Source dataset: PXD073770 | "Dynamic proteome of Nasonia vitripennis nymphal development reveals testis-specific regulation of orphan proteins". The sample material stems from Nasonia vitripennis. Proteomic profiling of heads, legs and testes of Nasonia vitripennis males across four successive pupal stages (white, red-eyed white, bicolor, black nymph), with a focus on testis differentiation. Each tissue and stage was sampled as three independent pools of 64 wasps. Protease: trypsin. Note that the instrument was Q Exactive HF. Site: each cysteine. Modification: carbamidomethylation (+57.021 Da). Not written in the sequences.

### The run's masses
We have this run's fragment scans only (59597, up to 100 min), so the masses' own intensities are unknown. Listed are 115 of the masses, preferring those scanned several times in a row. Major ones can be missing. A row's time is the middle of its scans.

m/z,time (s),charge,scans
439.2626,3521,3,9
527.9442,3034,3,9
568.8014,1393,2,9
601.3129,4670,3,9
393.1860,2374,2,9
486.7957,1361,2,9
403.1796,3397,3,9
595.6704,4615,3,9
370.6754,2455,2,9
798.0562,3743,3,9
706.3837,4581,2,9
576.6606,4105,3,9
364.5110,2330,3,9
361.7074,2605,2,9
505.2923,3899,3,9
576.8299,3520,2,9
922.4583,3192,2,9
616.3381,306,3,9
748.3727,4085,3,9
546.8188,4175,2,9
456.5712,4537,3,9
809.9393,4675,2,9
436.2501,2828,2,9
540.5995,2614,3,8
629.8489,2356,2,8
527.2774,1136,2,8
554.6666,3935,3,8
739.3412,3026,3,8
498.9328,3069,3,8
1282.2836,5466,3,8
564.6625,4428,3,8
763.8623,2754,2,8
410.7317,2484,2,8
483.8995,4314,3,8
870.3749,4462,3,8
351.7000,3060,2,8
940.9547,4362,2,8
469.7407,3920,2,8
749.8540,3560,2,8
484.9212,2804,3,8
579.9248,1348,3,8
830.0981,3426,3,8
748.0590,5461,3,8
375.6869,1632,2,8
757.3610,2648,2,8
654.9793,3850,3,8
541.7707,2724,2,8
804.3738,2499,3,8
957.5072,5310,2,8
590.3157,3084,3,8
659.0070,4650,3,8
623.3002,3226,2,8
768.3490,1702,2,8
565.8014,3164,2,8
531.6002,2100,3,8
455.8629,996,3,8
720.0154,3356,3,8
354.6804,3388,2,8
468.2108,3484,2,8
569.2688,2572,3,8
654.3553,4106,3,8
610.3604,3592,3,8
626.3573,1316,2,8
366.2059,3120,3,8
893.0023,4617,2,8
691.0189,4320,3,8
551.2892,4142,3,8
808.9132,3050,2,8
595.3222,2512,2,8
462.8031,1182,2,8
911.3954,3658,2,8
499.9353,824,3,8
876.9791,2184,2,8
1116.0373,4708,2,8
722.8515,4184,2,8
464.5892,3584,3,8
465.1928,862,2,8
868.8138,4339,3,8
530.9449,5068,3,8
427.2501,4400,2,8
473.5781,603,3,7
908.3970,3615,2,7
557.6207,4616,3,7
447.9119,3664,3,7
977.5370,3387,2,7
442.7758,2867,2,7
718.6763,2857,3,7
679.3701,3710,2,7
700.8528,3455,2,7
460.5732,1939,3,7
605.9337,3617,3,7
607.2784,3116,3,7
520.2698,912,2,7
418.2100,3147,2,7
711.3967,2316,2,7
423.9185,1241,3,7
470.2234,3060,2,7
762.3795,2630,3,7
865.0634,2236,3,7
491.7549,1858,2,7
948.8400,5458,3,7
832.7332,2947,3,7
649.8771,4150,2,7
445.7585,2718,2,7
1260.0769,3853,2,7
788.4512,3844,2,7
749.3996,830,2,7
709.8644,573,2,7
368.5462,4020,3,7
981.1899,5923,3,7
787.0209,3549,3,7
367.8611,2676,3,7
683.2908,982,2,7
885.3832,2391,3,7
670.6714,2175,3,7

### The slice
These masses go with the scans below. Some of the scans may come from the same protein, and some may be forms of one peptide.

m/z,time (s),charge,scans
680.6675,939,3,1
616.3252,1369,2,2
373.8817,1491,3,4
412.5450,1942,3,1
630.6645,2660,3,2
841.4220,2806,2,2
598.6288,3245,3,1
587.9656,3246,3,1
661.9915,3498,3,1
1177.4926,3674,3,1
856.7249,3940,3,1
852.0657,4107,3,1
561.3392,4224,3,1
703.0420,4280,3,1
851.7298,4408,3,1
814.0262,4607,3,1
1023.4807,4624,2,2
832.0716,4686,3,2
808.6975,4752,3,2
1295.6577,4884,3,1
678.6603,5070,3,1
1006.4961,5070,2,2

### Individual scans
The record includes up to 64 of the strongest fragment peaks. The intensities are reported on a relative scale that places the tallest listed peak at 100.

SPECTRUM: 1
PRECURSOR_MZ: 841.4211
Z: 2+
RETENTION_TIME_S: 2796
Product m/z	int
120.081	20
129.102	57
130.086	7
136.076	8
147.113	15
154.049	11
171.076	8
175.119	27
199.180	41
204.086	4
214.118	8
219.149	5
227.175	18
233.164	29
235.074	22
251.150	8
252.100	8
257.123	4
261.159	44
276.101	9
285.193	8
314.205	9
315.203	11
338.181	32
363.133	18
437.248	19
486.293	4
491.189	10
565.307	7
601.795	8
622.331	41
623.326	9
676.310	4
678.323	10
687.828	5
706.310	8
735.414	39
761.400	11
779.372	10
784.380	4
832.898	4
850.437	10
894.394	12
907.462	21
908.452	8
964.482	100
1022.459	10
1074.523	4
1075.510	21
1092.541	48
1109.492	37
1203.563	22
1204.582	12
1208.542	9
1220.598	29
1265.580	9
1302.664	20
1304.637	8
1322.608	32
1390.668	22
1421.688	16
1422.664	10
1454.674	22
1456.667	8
Leading candidate: IFVGGVSQDTSSEEVK
Probability: 0.99
From: RRM domain-containing protein (100123736, A0A7M7GCI3)
Peak assignments: 120.081: imm. F, 129.102: y1-H2O, 130.086: y1-NH3, 147.113: y1, 214.118: int(VGG), 233.164: a2, 261.159: b2, 678.323: y6, 779.372: y7, 832.898: p-NH3²⁺, 894.394: y8, 1022.459: y9, 1074.523: b11-NH3, 1109.492: y10, 1208.542: y11, 1265.580: y12, 1322.608: y13, 1421.688: y14
Further peaks fit a co-eluting peptide: IISM(ox)QQGGDLGQVYR, 2+, precursor 840.92. Ions: 175.119: y1, 227.175: b2, 314.205: b3, 338.181: y2, 437.248: y3, 565.307: y4, 622.331: y5, 735.414: y6, 850.437: y7, 907.462: y8, 964.482: y9, 1092.541: y10, 1220.598: y11

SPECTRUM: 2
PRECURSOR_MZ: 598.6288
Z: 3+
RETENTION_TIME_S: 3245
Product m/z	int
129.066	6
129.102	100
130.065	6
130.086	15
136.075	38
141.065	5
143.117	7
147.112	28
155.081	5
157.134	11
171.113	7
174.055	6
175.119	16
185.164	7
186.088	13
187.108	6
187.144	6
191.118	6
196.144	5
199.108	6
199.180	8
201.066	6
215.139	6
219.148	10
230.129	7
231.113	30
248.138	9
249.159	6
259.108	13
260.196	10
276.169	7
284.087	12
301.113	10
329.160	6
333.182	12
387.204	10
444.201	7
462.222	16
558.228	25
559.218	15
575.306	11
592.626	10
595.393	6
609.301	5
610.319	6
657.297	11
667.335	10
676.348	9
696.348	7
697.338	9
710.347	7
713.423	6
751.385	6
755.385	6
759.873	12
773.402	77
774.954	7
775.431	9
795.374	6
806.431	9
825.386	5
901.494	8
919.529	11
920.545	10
Leading candidate: QFGQDVW(diox)KPTIEGEK
Probability: 0.90
From: Calreticulin (A0A7M6UNP1)
Peak assignments: 129.102: y1-H2O, 130.086: y1-NH3, 147.112: y1, 248.138: a2, 259.108: b2-NH3, 301.113: int(GQD), 333.182: y3, 387.204: y7²⁺, 444.201: y4-H2O, 462.222: y4, 558.228: b5-H2O, 559.218: b5-NH3, 575.306: y5, 592.626: p-H2O³⁺, 657.297: b6-H2O, 667.335: y11²⁺, 676.348: y6, 755.385: y7-H2O, 759.873: b13²⁺, 773.402: y7, 901.494: y8

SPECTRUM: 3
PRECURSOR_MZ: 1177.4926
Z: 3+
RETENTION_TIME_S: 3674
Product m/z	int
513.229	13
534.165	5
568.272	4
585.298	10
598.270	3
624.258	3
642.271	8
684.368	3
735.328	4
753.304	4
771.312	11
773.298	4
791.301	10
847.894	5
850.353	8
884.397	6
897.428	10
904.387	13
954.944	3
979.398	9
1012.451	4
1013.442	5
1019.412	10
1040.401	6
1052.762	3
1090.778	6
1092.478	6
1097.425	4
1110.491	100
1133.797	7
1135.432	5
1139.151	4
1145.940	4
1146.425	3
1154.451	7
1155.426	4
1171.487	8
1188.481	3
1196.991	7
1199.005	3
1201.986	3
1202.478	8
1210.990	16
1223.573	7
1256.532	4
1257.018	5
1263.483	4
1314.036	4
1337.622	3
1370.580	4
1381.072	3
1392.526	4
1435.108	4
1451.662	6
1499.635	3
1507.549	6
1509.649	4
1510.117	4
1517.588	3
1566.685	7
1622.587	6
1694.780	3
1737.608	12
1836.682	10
Leading candidate: DSSEDKEIDDEEDDDVKDNNIPEIEEHDEL
Probability: 0.99
From: Calreticulin (A0A7M6UNP1)
Peak assignments: 513.229: y4, 534.165: b5, 598.270: int(PEIEE), 624.258: y5-H2O, 642.271: y5, 735.328: int(PEIEEH), 753.304: y6-H2O, 771.312: y6, 773.298: b7-H2O, 791.301: b7, 847.894: y14²⁺, 884.397: y7, 897.428: y15²⁺, 904.387: b8, 954.944: y16²⁺, 1012.451: y17²⁺, 1013.442: y8, 1019.412: b9, 1040.401: b18²⁺, 1092.478: y9-H2O, 1097.425: b19²⁺, 1110.491: y9, 1139.151: y29³⁺, 1145.940: b20-NH3²⁺, 1154.451: b20²⁺, 1171.487: p-H2O³⁺, 1199.005: y20²⁺, 1201.986: b21-H2O²⁺, 1202.478: b21-NH3²⁺, 1210.990: b21²⁺, 1223.573: y10, 1256.532: y21²⁺, 1263.483: b11, 1314.036: y22²⁺, 1337.622: y11, 1370.580: y23²⁺, 1392.526: b12, 1435.108: y24²⁺, 1451.662: y12, 1507.549: b13, 1566.685: y13, 1622.587: b14, 1694.780: y14, 1737.608: b15, 1836.682: b16

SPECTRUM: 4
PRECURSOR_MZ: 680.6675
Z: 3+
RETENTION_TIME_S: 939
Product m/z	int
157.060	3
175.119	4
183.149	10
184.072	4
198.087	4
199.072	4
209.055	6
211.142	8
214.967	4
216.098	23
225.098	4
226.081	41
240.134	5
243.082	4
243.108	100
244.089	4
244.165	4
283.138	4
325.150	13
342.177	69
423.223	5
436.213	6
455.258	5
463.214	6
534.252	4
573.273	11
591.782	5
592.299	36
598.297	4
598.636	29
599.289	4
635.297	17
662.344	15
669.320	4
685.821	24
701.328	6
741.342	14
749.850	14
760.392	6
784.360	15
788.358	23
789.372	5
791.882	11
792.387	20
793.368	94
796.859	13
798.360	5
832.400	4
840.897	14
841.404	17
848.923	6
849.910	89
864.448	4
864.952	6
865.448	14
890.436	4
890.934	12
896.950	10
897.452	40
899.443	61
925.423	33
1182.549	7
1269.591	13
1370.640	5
Leading candidate: NQVISQTSGSIHSQHSSSR
Probability: 0.99
From: non-specific serine/threonine protein kinase (A0A7M7R230)
Peak assignments: 175.119: y1, 198.087: int(SQ-H2O), 216.098: int(SQ), 225.098: b2-H2O, 226.081: b2-NH3, 243.108: b2, 325.150: b3-NH3, 342.177: b3, 436.213: y4, 455.258: b4, 463.214: y8²⁺, 573.273: y5, 591.782: y11²⁺, 635.297: y12²⁺, 685.821: y13²⁺, 701.328: y6, 741.342: y14-NH3²⁺, 749.850: y14²⁺, 784.360: y15-H2O²⁺, 788.358: y7, 793.368: y15²⁺, 840.897: y16-H2O²⁺, 841.404: b8-NH3, 849.910: y16²⁺, 890.436: y17-H2O²⁺, 890.934: y17-NH3²⁺, 899.443: y17²⁺, 925.423: y8, 1182.549: y11, 1269.591: y12, 1370.640: y13

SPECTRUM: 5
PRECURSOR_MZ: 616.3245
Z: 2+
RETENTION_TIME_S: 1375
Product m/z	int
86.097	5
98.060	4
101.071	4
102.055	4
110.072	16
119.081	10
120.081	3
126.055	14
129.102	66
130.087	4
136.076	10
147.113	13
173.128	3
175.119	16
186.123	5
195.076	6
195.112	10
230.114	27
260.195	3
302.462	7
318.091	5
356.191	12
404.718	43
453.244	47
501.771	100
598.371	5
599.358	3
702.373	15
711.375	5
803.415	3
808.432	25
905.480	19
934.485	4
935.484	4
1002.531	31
Leading candidate: TQPPPPPSAPSR
Probability: 0.90
From: Serpin domain-containing protein (A0A7M7H567)
Peak assignments: 101.071: imm. Q, 175.119: y1, 195.112: int(PP), 230.114: b2, 356.191: y7²⁺, 404.718: y8²⁺, 453.244: y9²⁺, 501.771: y10²⁺, 711.375: y7, 808.432: y8, 905.480: y9, 1002.531: y10

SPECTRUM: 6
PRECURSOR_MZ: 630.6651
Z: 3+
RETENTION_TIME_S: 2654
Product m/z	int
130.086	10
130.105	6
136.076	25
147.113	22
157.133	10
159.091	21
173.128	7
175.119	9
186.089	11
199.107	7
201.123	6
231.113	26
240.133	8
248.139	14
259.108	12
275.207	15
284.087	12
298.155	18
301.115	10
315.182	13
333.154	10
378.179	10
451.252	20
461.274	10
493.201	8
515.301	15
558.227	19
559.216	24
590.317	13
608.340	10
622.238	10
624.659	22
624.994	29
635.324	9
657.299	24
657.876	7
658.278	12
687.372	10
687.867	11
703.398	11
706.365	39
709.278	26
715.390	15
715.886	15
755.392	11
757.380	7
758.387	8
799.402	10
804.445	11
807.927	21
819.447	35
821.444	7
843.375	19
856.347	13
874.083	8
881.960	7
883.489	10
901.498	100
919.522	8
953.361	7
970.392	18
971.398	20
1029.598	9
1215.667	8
Leading candidate: QFGQDVWKPTIEGEKK
Probability: 0.99
From: Calreticulin (A0A7M6UNP1)
Peak assignments: 130.086: y1-NH3, 147.113: y1, 159.091: imm. W, 186.089: int(GQ), 199.107: int(PT), 248.139: a2, 259.108: b2-NH3, 275.207: y2, 301.115: int(GQD), 315.182: int(WK), 333.154: b3, 451.252: y8²⁺, 461.274: y4, 515.301: y9²⁺, 558.227: b5-H2O, 559.216: b5-NH3, 590.317: y5, 608.340: y10²⁺, 624.659: p-H2O³⁺, 624.994: p-NH3³⁺, 657.299: b6-H2O, 657.876: y11²⁺, 658.278: b6-NH3, 703.398: y6, 715.390: y12²⁺, 715.886: y12²⁺ isotope, 804.445: y7, 807.927: y14²⁺, 843.375: b7-H2O, 883.489: y8-H2O, 901.498: y8, 1029.598: y9, 1215.667: y10
Further peaks fit a co-eluting peptide: VQAHAGAALVNFSEDCAK, 3+, precursor 629.97. Ions: 378.179: y3, 635.324: b7, 706.365: b8, 709.278: y6, 819.447: b9, 856.347: y7, 970.392: y8

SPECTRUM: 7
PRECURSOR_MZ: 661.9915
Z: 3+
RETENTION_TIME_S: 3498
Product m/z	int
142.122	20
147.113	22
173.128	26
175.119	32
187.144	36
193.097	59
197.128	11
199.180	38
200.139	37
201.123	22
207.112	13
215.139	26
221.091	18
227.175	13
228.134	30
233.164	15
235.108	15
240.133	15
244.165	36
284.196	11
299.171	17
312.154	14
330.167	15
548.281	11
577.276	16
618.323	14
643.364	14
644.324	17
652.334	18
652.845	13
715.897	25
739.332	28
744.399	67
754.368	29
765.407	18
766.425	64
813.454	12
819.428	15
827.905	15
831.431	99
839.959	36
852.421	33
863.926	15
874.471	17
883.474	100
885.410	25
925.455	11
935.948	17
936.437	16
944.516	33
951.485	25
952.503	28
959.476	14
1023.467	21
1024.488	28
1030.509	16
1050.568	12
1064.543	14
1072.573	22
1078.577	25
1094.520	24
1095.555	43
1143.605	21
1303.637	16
Leading candidate: LTDFGFCAQISPEQSKR
Probability: 0.99
From: non-specific serine/threonine protein kinase (A0A7M7R230)
Peak assignments: 175.119: y1, 187.144: a2, 197.128: b2-H2O, 215.139: b2, 312.154: b3-H2O, 330.167: b3, 744.399: y6, 754.368: y13²⁺, 827.905: y14²⁺, 831.431: y7, 885.410: y15²⁺, 935.948: y16²⁺, 944.516: y8, 1072.573: y9, 1143.605: y10, 1303.637: y11

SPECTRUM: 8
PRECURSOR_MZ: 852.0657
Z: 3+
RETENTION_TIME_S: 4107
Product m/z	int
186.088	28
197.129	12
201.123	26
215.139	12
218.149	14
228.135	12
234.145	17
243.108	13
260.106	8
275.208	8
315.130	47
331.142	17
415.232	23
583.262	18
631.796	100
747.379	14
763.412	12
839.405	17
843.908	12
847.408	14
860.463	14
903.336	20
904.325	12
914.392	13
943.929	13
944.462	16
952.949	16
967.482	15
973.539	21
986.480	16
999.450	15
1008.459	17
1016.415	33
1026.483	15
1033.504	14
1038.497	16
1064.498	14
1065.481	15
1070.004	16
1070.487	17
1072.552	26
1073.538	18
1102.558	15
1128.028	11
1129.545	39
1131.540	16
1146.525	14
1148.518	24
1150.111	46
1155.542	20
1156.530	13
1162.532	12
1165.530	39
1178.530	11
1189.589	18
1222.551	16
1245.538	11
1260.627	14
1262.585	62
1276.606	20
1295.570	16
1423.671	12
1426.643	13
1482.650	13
Leading candidate: DMHGDSPYLIM(ox)FGPDICGPGTKK isolated at M+2
Probability: 0.85
Alternatives: anything else 0.15
From: Calreticulin (A0A7M6UNP1)
Peak assignments: 275.208: y2, 747.379: y7, 860.463: y8, 903.336: b8, 1016.415: b9, 1072.552: y10, 1423.671: y13

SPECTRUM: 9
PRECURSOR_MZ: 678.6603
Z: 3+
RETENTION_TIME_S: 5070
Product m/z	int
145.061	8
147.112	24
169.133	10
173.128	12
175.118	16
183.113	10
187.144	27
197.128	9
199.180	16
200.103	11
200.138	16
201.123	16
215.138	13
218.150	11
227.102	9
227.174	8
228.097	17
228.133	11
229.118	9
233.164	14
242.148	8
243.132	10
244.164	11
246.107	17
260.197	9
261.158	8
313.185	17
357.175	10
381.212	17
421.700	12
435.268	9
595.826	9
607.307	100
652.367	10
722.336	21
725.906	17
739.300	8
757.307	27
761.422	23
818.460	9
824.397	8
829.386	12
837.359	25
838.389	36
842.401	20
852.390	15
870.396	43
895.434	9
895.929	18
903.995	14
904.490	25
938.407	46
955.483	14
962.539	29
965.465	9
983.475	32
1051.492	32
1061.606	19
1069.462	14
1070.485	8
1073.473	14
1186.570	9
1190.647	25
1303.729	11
Leading candidate: SGTIFDNILLTDDPEYAK plus a sodium ion in place of a proton (+21.982 Da), site not determined
Probability: 0.90
From: Calreticulin (A0A7M6UNP1)
Peak assignments: 145.061: b2, 147.112: y1, 187.144: int(TI-CO), 197.128: int(TI-H2O), 199.180: int(IL-CO), 200.138: y2-H2O, 201.123: y2-NH3, 215.138: int(TI), 218.150: y2, 227.102: int(PE), 227.174: int(IL), 228.097: b3-H2O, 228.133: int(NI), 233.164: int(IF-CO), 246.107: b3, 261.158: int(IF), 381.212: y3, 607.307: y5, 722.336: y6, 739.300: b7-H2O, 757.307: b7, 829.386: y14-H2O²⁺, 837.359: y7, 838.389: y14²⁺, 842.401: a8, 852.390: b8-H2O, 870.396: b8, 938.407: y8, 955.483: a9, 965.465: b9-H2O, 983.475: b9, 1051.492: y9

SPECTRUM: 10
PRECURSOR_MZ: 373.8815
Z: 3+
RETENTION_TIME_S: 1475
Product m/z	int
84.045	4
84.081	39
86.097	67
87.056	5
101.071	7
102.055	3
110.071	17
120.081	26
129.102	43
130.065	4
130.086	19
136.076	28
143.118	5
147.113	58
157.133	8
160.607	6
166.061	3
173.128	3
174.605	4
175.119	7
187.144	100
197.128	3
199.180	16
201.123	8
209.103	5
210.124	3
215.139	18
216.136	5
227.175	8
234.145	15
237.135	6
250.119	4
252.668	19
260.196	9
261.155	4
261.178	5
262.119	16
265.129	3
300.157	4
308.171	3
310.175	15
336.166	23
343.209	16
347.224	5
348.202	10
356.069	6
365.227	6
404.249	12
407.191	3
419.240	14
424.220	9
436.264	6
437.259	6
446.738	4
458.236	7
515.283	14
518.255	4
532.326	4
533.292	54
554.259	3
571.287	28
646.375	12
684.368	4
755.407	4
Leading candidate: KVHAIFNYK
Probability: 0.99
From: Calreticulin (A0A7M6UNP1)
Peak assignments: 84.081: imm. K-NH3, 86.097: imm. L/I, 87.056: imm. N, 110.071: imm. H, 120.081: imm. F, 129.102: y1-H2O, 130.086: y1-NH3, 136.076: imm. Y, 147.113: y1, 174.605: b3-NH3²⁺, 210.124: b4-NH3²⁺, 308.171: int(VHA), 310.175: y2, 348.202: b3-NH3, 365.227: b3, 407.191: y3-NH3, 419.240: b4-NH3, 424.220: y3, 436.264: b4, 446.738: y7²⁺, 532.326: b5-NH3, 554.259: y4-NH3, 571.287: y4, 684.368: y5, 755.407: y6

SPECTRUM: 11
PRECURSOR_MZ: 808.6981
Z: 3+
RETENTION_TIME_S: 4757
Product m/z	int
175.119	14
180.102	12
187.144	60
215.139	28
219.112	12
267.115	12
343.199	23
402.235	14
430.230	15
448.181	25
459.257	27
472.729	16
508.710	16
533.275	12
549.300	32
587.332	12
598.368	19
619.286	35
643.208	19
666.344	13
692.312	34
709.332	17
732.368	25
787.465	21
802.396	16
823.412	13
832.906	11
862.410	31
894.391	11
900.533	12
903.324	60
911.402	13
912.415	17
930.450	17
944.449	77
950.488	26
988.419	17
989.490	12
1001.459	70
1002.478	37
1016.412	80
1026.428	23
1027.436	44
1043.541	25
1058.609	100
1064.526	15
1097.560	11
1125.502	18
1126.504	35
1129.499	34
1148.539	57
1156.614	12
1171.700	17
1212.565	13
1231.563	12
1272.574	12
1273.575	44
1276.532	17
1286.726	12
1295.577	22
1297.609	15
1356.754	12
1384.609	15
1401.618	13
Leading candidate: DMHGDSPYLIM(ox)FGPDICGPGTK
Probability: 0.99
From: Calreticulin (A0A7M6UNP1)
Peak assignments: 402.235: y4, 459.257: y5, 472.729: y9²⁺, 508.710: b9²⁺, 619.286: y6, 643.208: b6, 732.368: y7, 894.391: b16-H2O²⁺, 903.324: b8, 944.449: y9, 988.419: a9, 1016.412: b9, 1129.499: b10, 1148.539: y11, 1276.532: b11, 1295.577: y12

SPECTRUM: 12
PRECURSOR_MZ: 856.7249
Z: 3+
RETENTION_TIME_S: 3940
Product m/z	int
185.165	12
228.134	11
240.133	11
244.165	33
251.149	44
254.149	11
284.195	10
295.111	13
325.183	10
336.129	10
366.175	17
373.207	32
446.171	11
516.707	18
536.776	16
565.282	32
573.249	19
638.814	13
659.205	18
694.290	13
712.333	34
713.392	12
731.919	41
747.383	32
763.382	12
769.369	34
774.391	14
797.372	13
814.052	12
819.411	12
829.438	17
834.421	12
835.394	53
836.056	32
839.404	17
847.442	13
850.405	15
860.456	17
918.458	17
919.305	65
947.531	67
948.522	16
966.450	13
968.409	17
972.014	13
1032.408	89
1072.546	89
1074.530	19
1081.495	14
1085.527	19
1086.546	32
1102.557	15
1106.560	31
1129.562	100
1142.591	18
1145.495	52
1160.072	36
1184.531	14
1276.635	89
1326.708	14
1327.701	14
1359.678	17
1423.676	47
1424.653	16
Leading candidate: DM(ox)HGDSPYLIM(ox)FGPDICGPGTKK
Probability: 0.90
From: Calreticulin (A0A7M6UNP1)
Peak assignments: 336.129: b3-CH4SO, 446.171: int(DICG), 516.707: b9²⁺, 536.776: y10²⁺, 565.282: y11²⁺, 573.249: b10²⁺, 638.814: y12²⁺, 659.205: b6, 712.333: y13²⁺, 747.383: y7, 769.369: y21³⁺, 835.394: p-CH4SO³⁺, 860.456: y8, 968.409: b9-CH4SO, 1032.408: b9, 1072.546: y10, 1081.495: b10-CH4SO, 1129.562: y11, 1145.495: b10, 1276.635: y12, 1423.676: y13

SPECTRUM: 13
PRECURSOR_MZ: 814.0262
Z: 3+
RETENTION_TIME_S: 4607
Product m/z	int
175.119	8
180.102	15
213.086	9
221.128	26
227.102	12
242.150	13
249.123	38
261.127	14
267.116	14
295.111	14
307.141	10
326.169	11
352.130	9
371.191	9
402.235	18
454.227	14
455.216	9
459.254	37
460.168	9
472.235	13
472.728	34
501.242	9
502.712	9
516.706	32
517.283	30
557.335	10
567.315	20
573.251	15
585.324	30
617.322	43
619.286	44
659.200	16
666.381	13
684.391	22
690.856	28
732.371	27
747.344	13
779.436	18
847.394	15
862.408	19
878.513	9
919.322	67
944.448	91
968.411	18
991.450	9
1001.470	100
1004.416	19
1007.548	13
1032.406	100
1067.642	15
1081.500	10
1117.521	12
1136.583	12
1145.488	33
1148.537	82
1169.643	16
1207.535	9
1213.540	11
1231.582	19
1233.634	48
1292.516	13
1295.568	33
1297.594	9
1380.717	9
Compared with scan 11, the neutral mass is about 15.98 Da heavier. Shared peaks include that scan's y4, y5, y6, y7, y9, y9²⁺, y11 and y12. Moved by the same mass, divided by the ion's charge: scan 11's b6 to 659.200, b8 to 919.322, b9 to 1032.406, b9²⁺ to 516.706, b10 to 1145.488.
Leading candidate: DM(ox)HGDSPYLIM(ox)FGPDICGPGTK
Probability: 0.99
From: Calreticulin (A0A7M6UNP1)
Peak assignments: 213.086: int(PD), 221.128: y5-H2O²⁺, 261.127: int(IM(ox)), 267.116: int(M(ox)F-CO), 295.111: int(M(ox)F), 326.169: int(PDI), 352.130: int(M(ox)FG), 402.235: y4, 459.254: y5, 460.168: b8²⁺, 472.728: y9²⁺, 501.242: y10²⁺, 516.706: b9²⁺, 573.251: b10²⁺, 619.286: y6, 659.200: b6, 732.371: y7, 847.394: y8, 919.322: b8, 944.448: y9, 968.411: b9-CH4SO, 1001.470: y10, 1004.416: a9, 1032.406: b9, 1145.488: b10, 1148.537: y11, 1231.582: y12-CH4SO, 1292.516: b11, 1295.568: y12

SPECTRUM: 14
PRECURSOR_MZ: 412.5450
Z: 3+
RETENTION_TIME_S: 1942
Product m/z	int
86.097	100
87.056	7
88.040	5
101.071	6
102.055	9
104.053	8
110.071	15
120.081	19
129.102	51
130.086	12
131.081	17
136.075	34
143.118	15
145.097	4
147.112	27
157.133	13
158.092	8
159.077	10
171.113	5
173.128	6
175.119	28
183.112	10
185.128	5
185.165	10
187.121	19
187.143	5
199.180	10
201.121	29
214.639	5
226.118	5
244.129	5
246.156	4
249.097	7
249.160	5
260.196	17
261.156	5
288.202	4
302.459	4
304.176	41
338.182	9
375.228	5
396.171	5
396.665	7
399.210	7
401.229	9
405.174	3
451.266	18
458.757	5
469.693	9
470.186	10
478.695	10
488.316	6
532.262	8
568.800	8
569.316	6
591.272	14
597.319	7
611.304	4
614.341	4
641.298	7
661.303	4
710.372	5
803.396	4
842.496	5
Leading candidate: RFPPFSNENK
Probability: 0.99
From: Calreticulin (A0A7M6UNP1)
Peak assignments: 87.056: imm. N, 102.055: imm. E, 120.081: imm. F, 129.102: y1-H2O, 130.086: y1-NH3, 131.081: y2²⁺, 147.112: y1, 201.121: b3²⁺, 244.129: y2-NH3, 261.156: y2, 304.176: b2, 401.229: b3, 591.272: y5

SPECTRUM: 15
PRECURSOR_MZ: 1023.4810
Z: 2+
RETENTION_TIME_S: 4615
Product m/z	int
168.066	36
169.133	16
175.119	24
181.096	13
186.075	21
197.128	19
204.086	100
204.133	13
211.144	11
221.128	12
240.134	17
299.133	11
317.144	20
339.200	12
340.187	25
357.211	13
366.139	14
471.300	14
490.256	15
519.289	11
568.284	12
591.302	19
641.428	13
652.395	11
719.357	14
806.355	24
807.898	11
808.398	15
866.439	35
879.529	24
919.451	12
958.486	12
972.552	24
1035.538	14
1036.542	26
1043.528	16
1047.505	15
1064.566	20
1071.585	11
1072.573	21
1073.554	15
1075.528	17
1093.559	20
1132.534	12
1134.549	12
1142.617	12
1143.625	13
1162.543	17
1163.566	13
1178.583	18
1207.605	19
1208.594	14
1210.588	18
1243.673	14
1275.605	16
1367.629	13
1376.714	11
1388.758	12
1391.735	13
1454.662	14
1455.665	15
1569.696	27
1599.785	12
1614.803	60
Leading candidate: TFGGIDSCNGGIFQTSLDR isolated at M+1
Probability: 0.99
From: non-specific serine/threonine protein kinase (A0A7M7R230)
Peak assignments: 175.119: y1, 221.128: a2, 299.133: int(QTS-H2O), 317.144: int(QTS), 490.256: y4, 591.302: y5, 719.357: y6, 866.439: y7, 1036.542: y9, 1093.559: y10, 1207.605: y11, 1367.629: y12, 1454.662: b14, 1455.665: b14 isotope, 1569.696: y14

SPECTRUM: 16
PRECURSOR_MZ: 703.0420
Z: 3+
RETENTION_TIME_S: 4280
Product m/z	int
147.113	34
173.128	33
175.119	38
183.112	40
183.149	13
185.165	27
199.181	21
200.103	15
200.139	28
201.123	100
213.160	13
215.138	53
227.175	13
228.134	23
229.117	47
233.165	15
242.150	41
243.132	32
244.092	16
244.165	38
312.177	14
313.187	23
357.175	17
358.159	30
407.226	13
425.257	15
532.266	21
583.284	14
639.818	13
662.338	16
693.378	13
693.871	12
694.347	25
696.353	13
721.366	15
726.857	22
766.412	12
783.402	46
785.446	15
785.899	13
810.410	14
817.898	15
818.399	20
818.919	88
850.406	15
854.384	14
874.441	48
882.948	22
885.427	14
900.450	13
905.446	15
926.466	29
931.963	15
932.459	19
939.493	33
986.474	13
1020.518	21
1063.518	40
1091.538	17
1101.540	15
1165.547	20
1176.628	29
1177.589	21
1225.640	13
Leading candidate: EVLQALEFLHCNQVIHR isolated at M+1
Probability: 0.99
From: non-specific serine/threonine protein kinase (A0A7M7R230)
Peak assignments: 175.119: y1, 185.165: int(VL-CO), 200.103: int(QA), 200.139: int(QV-CO), 201.123: a2, 213.160: int(VL), 215.138: int(LE-CO), 228.134: int(QV), 229.117: b2, 242.150: int(LQ), 243.132: int(LE), 312.177: y2, 313.187: int(LQA), 425.257: y3, 532.266: y8²⁺, 662.338: y10²⁺, 726.857: y11²⁺, 783.402: y12²⁺, 810.410: y13-NH3²⁺, 818.919: y13²⁺, 874.441: y14-NH3²⁺, 882.948: y14²⁺, 926.466: y7, 939.493: y15²⁺, 1063.518: y8

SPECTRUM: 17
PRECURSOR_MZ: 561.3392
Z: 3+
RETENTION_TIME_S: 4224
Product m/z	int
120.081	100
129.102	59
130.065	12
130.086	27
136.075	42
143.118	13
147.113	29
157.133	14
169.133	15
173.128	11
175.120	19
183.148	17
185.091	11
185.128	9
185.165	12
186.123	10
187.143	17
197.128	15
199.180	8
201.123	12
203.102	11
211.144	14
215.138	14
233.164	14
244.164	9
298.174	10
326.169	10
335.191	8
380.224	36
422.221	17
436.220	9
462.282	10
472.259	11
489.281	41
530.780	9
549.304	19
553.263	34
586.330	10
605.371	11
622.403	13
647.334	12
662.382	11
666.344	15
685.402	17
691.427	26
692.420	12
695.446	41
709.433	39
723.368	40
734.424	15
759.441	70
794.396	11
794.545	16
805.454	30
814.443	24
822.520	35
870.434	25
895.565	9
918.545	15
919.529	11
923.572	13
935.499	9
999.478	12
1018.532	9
Leading candidate: LARPLASLTPLIM(ox)AAK
Probability: 0.99
From: non-specific serine/threonine protein kinase (A0A7M7R230)
Peak assignments: 129.102: y1-H2O, 130.086: y1-NH3, 147.113: y1, 157.133: a2, 185.128: b2, 201.123: y2-NH3, 380.224: y7²⁺, 436.220: y4, 462.282: b9²⁺, 549.304: y5, 605.371: b6-NH3, 622.403: b6, 662.382: y6, 691.427: b7-H2O, 695.446: y7-CH4SO, 709.433: b7, 759.441: y7, 822.520: b8, 895.565: a9, 923.572: b9
Further peaks fit a co-eluting peptide: KFNVPVEFGLMSSTK, 3+, precursor 561.96. Ions: 335.191: y3, 422.221: y4, 489.281: b4, 553.263: y5, 586.330: b5, 666.344: y6, 685.402: b6, 723.368: y7, 814.443: b7, 870.434: y8, 999.478: y9, 1018.532: b9

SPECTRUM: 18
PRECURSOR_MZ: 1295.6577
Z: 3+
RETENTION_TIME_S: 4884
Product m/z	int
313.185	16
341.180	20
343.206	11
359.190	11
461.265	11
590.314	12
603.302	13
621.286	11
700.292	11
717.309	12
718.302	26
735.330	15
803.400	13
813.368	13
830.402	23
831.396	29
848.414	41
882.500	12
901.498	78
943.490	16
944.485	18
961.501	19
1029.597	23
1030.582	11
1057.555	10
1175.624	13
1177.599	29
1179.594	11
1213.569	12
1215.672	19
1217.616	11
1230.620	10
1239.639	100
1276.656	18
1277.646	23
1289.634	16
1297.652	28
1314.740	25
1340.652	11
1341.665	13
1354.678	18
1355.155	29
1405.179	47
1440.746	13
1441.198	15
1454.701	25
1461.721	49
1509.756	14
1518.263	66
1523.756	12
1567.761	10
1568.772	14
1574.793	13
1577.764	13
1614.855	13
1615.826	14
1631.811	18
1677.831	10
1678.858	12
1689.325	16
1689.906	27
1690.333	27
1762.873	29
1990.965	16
Leading candidate: SGTIFDNILLTDDPEYAKQFGQDVWKPTIEGEKK isolated at M+2
Probability: 0.99
From: Calreticulin (A0A7M6UNP1)
Peak assignments: 341.180: b4-H2O, 359.190: b4, 461.265: y4, 590.314: y5, 621.286: b6, 717.309: b7-H2O, 718.302: b7-NH3, 735.330: b7, 830.402: b8-H2O, 831.396: b8-NH3, 848.414: b8, 901.498: y8, 943.490: b9-H2O, 944.485: b9-NH3, 961.501: b9, 1029.597: y9, 1057.555: b10-NH3, 1175.624: b11, 1215.672: y10, 1230.620: y21-H2O²⁺, 1239.639: y21²⁺, 1314.740: y11, 1354.678: y23²⁺, 1405.179: y24²⁺, 1461.721: y25²⁺, 1509.756: y26-NH3²⁺, 1518.263: y26²⁺, 1574.793: y27²⁺, 1614.855: y14, 1631.811: b15, 1689.325: y29²⁺, 1762.873: y30²⁺

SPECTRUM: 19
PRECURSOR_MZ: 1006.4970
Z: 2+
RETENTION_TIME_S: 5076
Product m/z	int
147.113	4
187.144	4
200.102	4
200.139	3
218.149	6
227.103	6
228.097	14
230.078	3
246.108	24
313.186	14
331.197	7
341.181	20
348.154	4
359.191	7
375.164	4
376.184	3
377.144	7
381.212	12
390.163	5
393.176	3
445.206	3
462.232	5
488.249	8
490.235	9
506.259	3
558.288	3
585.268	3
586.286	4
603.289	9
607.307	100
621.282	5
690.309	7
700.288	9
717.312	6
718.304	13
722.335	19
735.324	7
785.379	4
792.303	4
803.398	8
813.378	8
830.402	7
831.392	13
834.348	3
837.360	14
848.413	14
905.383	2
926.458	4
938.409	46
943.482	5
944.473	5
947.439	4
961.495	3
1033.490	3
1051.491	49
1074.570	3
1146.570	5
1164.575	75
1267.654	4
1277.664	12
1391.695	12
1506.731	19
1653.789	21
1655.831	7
Against scan 9, the neutral mass is about 21.98 Da lighter. Recurring here: scan 9's y1, y2, y3, y5, y6, y7, y8 and y9. Moved by the same mass: scan 9's b7 to 735.324, b8 to 848.413, b9 to 961.495.
Leading candidate: SGTIFDNILLTDDPEYAK
Probability: 0.99
From: Calreticulin (A0A7M6UNP1)
Peak assignments: 147.113: y1, 200.139: y2-H2O, 218.149: y2, 227.103: int(PE), 228.097: b3-H2O, 230.078: int(DN), 246.108: b3, 331.197: a4, 341.181: b4-H2O, 359.191: b4, 376.184: int(IFD), 377.144: int(FDN), 381.212: y3, 390.163: int(PEY), 488.249: b5-H2O, 506.259: b5, 607.307: y5, 621.282: b6, 717.312: b7-H2O, 718.304: b7-NH3, 722.335: y6, 735.324: b7, 830.402: b8-H2O, 831.392: b8-NH3, 837.360: y7, 848.413: b8, 938.409: y8, 943.482: b9-H2O, 944.473: b9-NH3, 961.495: b9, 1033.490: y9-H2O, 1051.491: y9, 1074.570: b10, 1146.570: y10-H2O, 1164.575: y10, 1277.664: y11, 1391.695: y12, 1506.731: y13, 1653.789: y14

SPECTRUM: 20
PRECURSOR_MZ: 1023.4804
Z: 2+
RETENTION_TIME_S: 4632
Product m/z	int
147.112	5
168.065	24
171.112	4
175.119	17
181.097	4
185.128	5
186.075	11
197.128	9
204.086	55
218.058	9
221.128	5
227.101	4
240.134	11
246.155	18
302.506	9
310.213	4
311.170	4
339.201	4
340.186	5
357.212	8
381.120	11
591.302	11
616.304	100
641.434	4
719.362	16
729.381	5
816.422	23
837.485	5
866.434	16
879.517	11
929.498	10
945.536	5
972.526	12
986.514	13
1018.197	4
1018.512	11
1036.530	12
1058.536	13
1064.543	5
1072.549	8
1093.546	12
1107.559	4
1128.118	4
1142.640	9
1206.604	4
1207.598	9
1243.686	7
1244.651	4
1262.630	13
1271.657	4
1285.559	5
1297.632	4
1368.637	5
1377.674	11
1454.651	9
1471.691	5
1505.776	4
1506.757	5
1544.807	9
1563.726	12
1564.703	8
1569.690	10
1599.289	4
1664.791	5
Leading candidate: TFGGIDSCNGGIFQTSLDR isolated at M+1
Probability: 0.90
From: non-specific serine/threonine protein kinase (A0A7M7R230)
Peak assignments: 175.119: y1, 221.128: a2, 591.302: y5, 719.362: y6, 866.434: y7, 1018.512: y9-H2O, 1036.530: y9, 1093.546: y10, 1207.598: y11, 1454.651: b14, 1569.690: y14, 1664.791: y15-H2O

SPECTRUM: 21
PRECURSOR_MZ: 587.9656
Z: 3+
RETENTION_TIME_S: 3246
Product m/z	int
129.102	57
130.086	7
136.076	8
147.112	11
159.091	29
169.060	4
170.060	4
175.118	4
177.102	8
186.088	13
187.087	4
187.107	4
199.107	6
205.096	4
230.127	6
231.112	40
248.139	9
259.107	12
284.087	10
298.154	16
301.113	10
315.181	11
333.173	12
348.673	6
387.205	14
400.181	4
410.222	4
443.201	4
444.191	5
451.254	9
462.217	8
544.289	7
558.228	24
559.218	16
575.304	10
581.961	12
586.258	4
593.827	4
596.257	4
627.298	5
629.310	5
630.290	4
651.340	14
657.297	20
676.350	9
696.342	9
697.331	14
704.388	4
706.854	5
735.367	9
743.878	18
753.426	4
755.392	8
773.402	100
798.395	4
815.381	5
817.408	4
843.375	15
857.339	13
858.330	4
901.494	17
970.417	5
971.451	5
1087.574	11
Relative to scan 2, this peptide measures about 31.99 Da lighter. The peaks in common include scan 2's y1, y3, y4, y5, y6, y7, y7²⁺ and y8. Shifted by that mass, divided by the ion's charge: scan 2's b13²⁺ to 743.878, y11²⁺ to 651.340.
Leading candidate: QFGQDVWKPTIEGEK
Probability: 0.99
From: Calreticulin (A0A7M6UNP1)
Peak assignments: 129.102: y1-H2O, 130.086: y1-NH3, 147.112: y1, 159.091: imm. W, 177.102: int(FG-CO), 186.088: int(GQ), 199.107: int(PT), 205.096: int(FG), 248.139: a2, 259.107: b2-NH3, 301.113: int(GQD), 315.181: int(WK), 333.173: y3, 387.205: y7²⁺, 400.181: int(GQDV), 443.201: b4-H2O, 444.191: b4-NH3, 451.254: y8²⁺, 462.217: y4, 544.289: y9²⁺, 558.228: b5-H2O, 559.218: b5-NH3, 575.304: y5, 581.961: p-H2O³⁺, 593.827: y10²⁺, 627.298: int(PTIEGE), 651.340: y11²⁺, 657.297: b6-H2O, 676.350: y6, 706.854: b12-NH3²⁺, 735.367: b13-NH3²⁺, 743.878: b13²⁺, 755.392: y7-H2O, 773.402: y7, 817.408: y14²⁺, 843.375: b7-H2O, 901.494: y8, 1087.574: y9

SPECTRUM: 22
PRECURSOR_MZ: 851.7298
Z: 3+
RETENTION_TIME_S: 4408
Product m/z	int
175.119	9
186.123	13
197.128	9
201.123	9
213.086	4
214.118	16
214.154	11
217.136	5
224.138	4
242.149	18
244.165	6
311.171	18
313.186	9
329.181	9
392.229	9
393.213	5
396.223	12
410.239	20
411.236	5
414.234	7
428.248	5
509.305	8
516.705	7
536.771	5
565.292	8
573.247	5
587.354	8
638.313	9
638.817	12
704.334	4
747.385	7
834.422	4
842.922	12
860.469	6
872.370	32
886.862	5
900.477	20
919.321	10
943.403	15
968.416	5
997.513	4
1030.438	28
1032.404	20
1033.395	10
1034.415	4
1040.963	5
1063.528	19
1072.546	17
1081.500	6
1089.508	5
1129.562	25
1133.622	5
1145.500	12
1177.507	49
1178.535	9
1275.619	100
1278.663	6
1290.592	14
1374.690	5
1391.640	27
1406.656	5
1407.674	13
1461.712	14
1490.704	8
Leading candidate: DM(ox)HGDSPYLIMFGPDICGPGTKK isolated at M+1
Probability: 0.85
Alternatives: anything else 0.15
From: Calreticulin (A0A7M6UNP1)
Peak assignments: 516.705: b9²⁺, 536.771: y10²⁺, 565.292: y11²⁺, 573.247: b10²⁺, 587.354: y6, 638.817: y12²⁺, 704.334: y13²⁺, 747.385: y7, 860.469: y8, 919.321: b8, 1032.404: b9, 1072.546: y10, 1129.562: y11, 1145.500: b10, 1407.674: y13

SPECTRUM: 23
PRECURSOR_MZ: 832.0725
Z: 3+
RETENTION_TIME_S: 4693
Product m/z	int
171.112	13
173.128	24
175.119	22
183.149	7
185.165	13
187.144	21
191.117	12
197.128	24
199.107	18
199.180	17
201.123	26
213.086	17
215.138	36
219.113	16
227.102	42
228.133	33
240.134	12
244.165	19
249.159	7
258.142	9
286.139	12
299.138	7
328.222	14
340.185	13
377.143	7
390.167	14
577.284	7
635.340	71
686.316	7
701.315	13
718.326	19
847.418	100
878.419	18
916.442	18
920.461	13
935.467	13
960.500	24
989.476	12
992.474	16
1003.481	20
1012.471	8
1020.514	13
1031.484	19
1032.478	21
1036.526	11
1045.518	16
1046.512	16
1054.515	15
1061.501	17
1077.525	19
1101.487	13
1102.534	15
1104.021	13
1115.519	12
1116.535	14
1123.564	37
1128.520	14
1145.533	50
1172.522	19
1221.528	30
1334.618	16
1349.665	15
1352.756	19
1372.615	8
Leading candidate: GPWVHPEIDNPEYLPDPDLYK
Probability: 0.90
From: Calreticulin (A0A7M6UNP1)
Peak assignments: 340.185: int(PEI), 390.167: int(PEY), 577.284: b5, 635.340: y5, 686.316: b12²⁺, 701.315: int(PDPDLY), 847.418: y7, 960.500: y8, 1031.484: b9, 1032.478: b9 isotope, 1077.525: y18²⁺, 1123.564: y9, 1128.520: b10-NH3, 1145.533: b10, 1349.665: y11

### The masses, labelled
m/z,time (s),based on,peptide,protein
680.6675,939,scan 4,NQVISQTSGSIHSQHSSSR,non-specific serine/threonine protein kinase (A0A7M7R230)
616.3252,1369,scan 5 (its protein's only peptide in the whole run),TQPPPPPSAPSR,Serpin domain-containing protein (A0A7M7H567) (rests on one peptide)
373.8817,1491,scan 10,KVHAIFNYK,Calreticulin (A0A7M6UNP1)
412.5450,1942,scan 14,RFPPFSNENK,Calreticulin (A0A7M6UNP1)
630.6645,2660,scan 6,QFGQDVWKPTIEGEKK,Calreticulin (A0A7M6UNP1)
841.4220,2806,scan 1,IFVGGVSQDTSSEEVK,RRM domain-containing protein (A0A7M7GCI3)
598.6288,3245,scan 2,QFGQDVW(diox)KPTIEGEK,Calreticulin (A0A7M6UNP1)
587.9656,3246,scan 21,QFGQDVWKPTIEGEK,Calreticulin (A0A7M6UNP1)
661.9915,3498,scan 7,LTDFGFCAQISPEQSKR,non-specific serine/threonine protein kinase (A0A7M7R230)
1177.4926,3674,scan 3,DSSEDKEIDDEEDDDVKDNNIPEIEEHDEL,Calreticulin (A0A7M6UNP1)
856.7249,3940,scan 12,DM(ox)HGDSPYLIM(ox)FGPDICGPGTKK,Calreticulin (A0A7M6UNP1)
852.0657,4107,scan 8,DMHGDSPYLIM(ox)FGPDICGPGTKK isolated at M+2,Calreticulin (A0A7M6UNP1)
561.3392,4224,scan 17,LARPLASLTPLIM(ox)AAK,non-specific serine/threonine protein kinase (A0A7M7R230)
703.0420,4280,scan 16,EVLQALEFLHCNQVIHR isolated at M+1,non-specific serine/threonine protein kinase (A0A7M7R230)
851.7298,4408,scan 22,DM(ox)HGDSPYLIMFGPDICGPGTKK isolated at M+1,Calreticulin (A0A7M6UNP1)
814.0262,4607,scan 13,DM(ox)HGDSPYLIM(ox)FGPDICGPGTK,Calreticulin (A0A7M6UNP1)
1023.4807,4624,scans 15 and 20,TFGGIDSCNGGIFQTSLDR isolated at M+1,non-specific serine/threonine protein kinase (A0A7M7R230)
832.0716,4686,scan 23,GPWVHPEIDNPEYLPDPDLYK,Calreticulin (A0A7M6UNP1)
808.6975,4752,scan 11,DMHGDSPYLIM(ox)FGPDICGPGTK,Calreticulin (A0A7M6UNP1)
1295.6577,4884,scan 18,SGTIFDNILLTDDPEYAKQFGQDVWKPTIEGEKK isolated at M+2,Calreticulin (A0A7M6UNP1)
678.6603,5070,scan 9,SGTIFDNILLTDDPEYAK with a sodium ion in place of a proton (+21.982 Da); the site is not settled,Calreticulin (A0A7M6UNP1)
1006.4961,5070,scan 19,SGTIFDNILLTDDPEYAK,Calreticulin (A0A7M6UNP1)

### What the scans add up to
- Scans 2, 3, 6, 8, 9, 10, 11, 12, 13, 14, 18, 19, 21, 22 and 23: 10 peptides of Calreticulin (A0A7M6UNP1). These scans cover residues 79-88, 120-150, 286-306, 322-355 and 374-403 of its 403 residues.
- Scans 4, 7, 15, 16, 17 and 20: 5 peptides of non-specific serine/threonine protein kinase (A0A7M7R230). These scans cover residues 136-154, 173-191, 420-436, 453-469 and 571-586 of its 600 residues.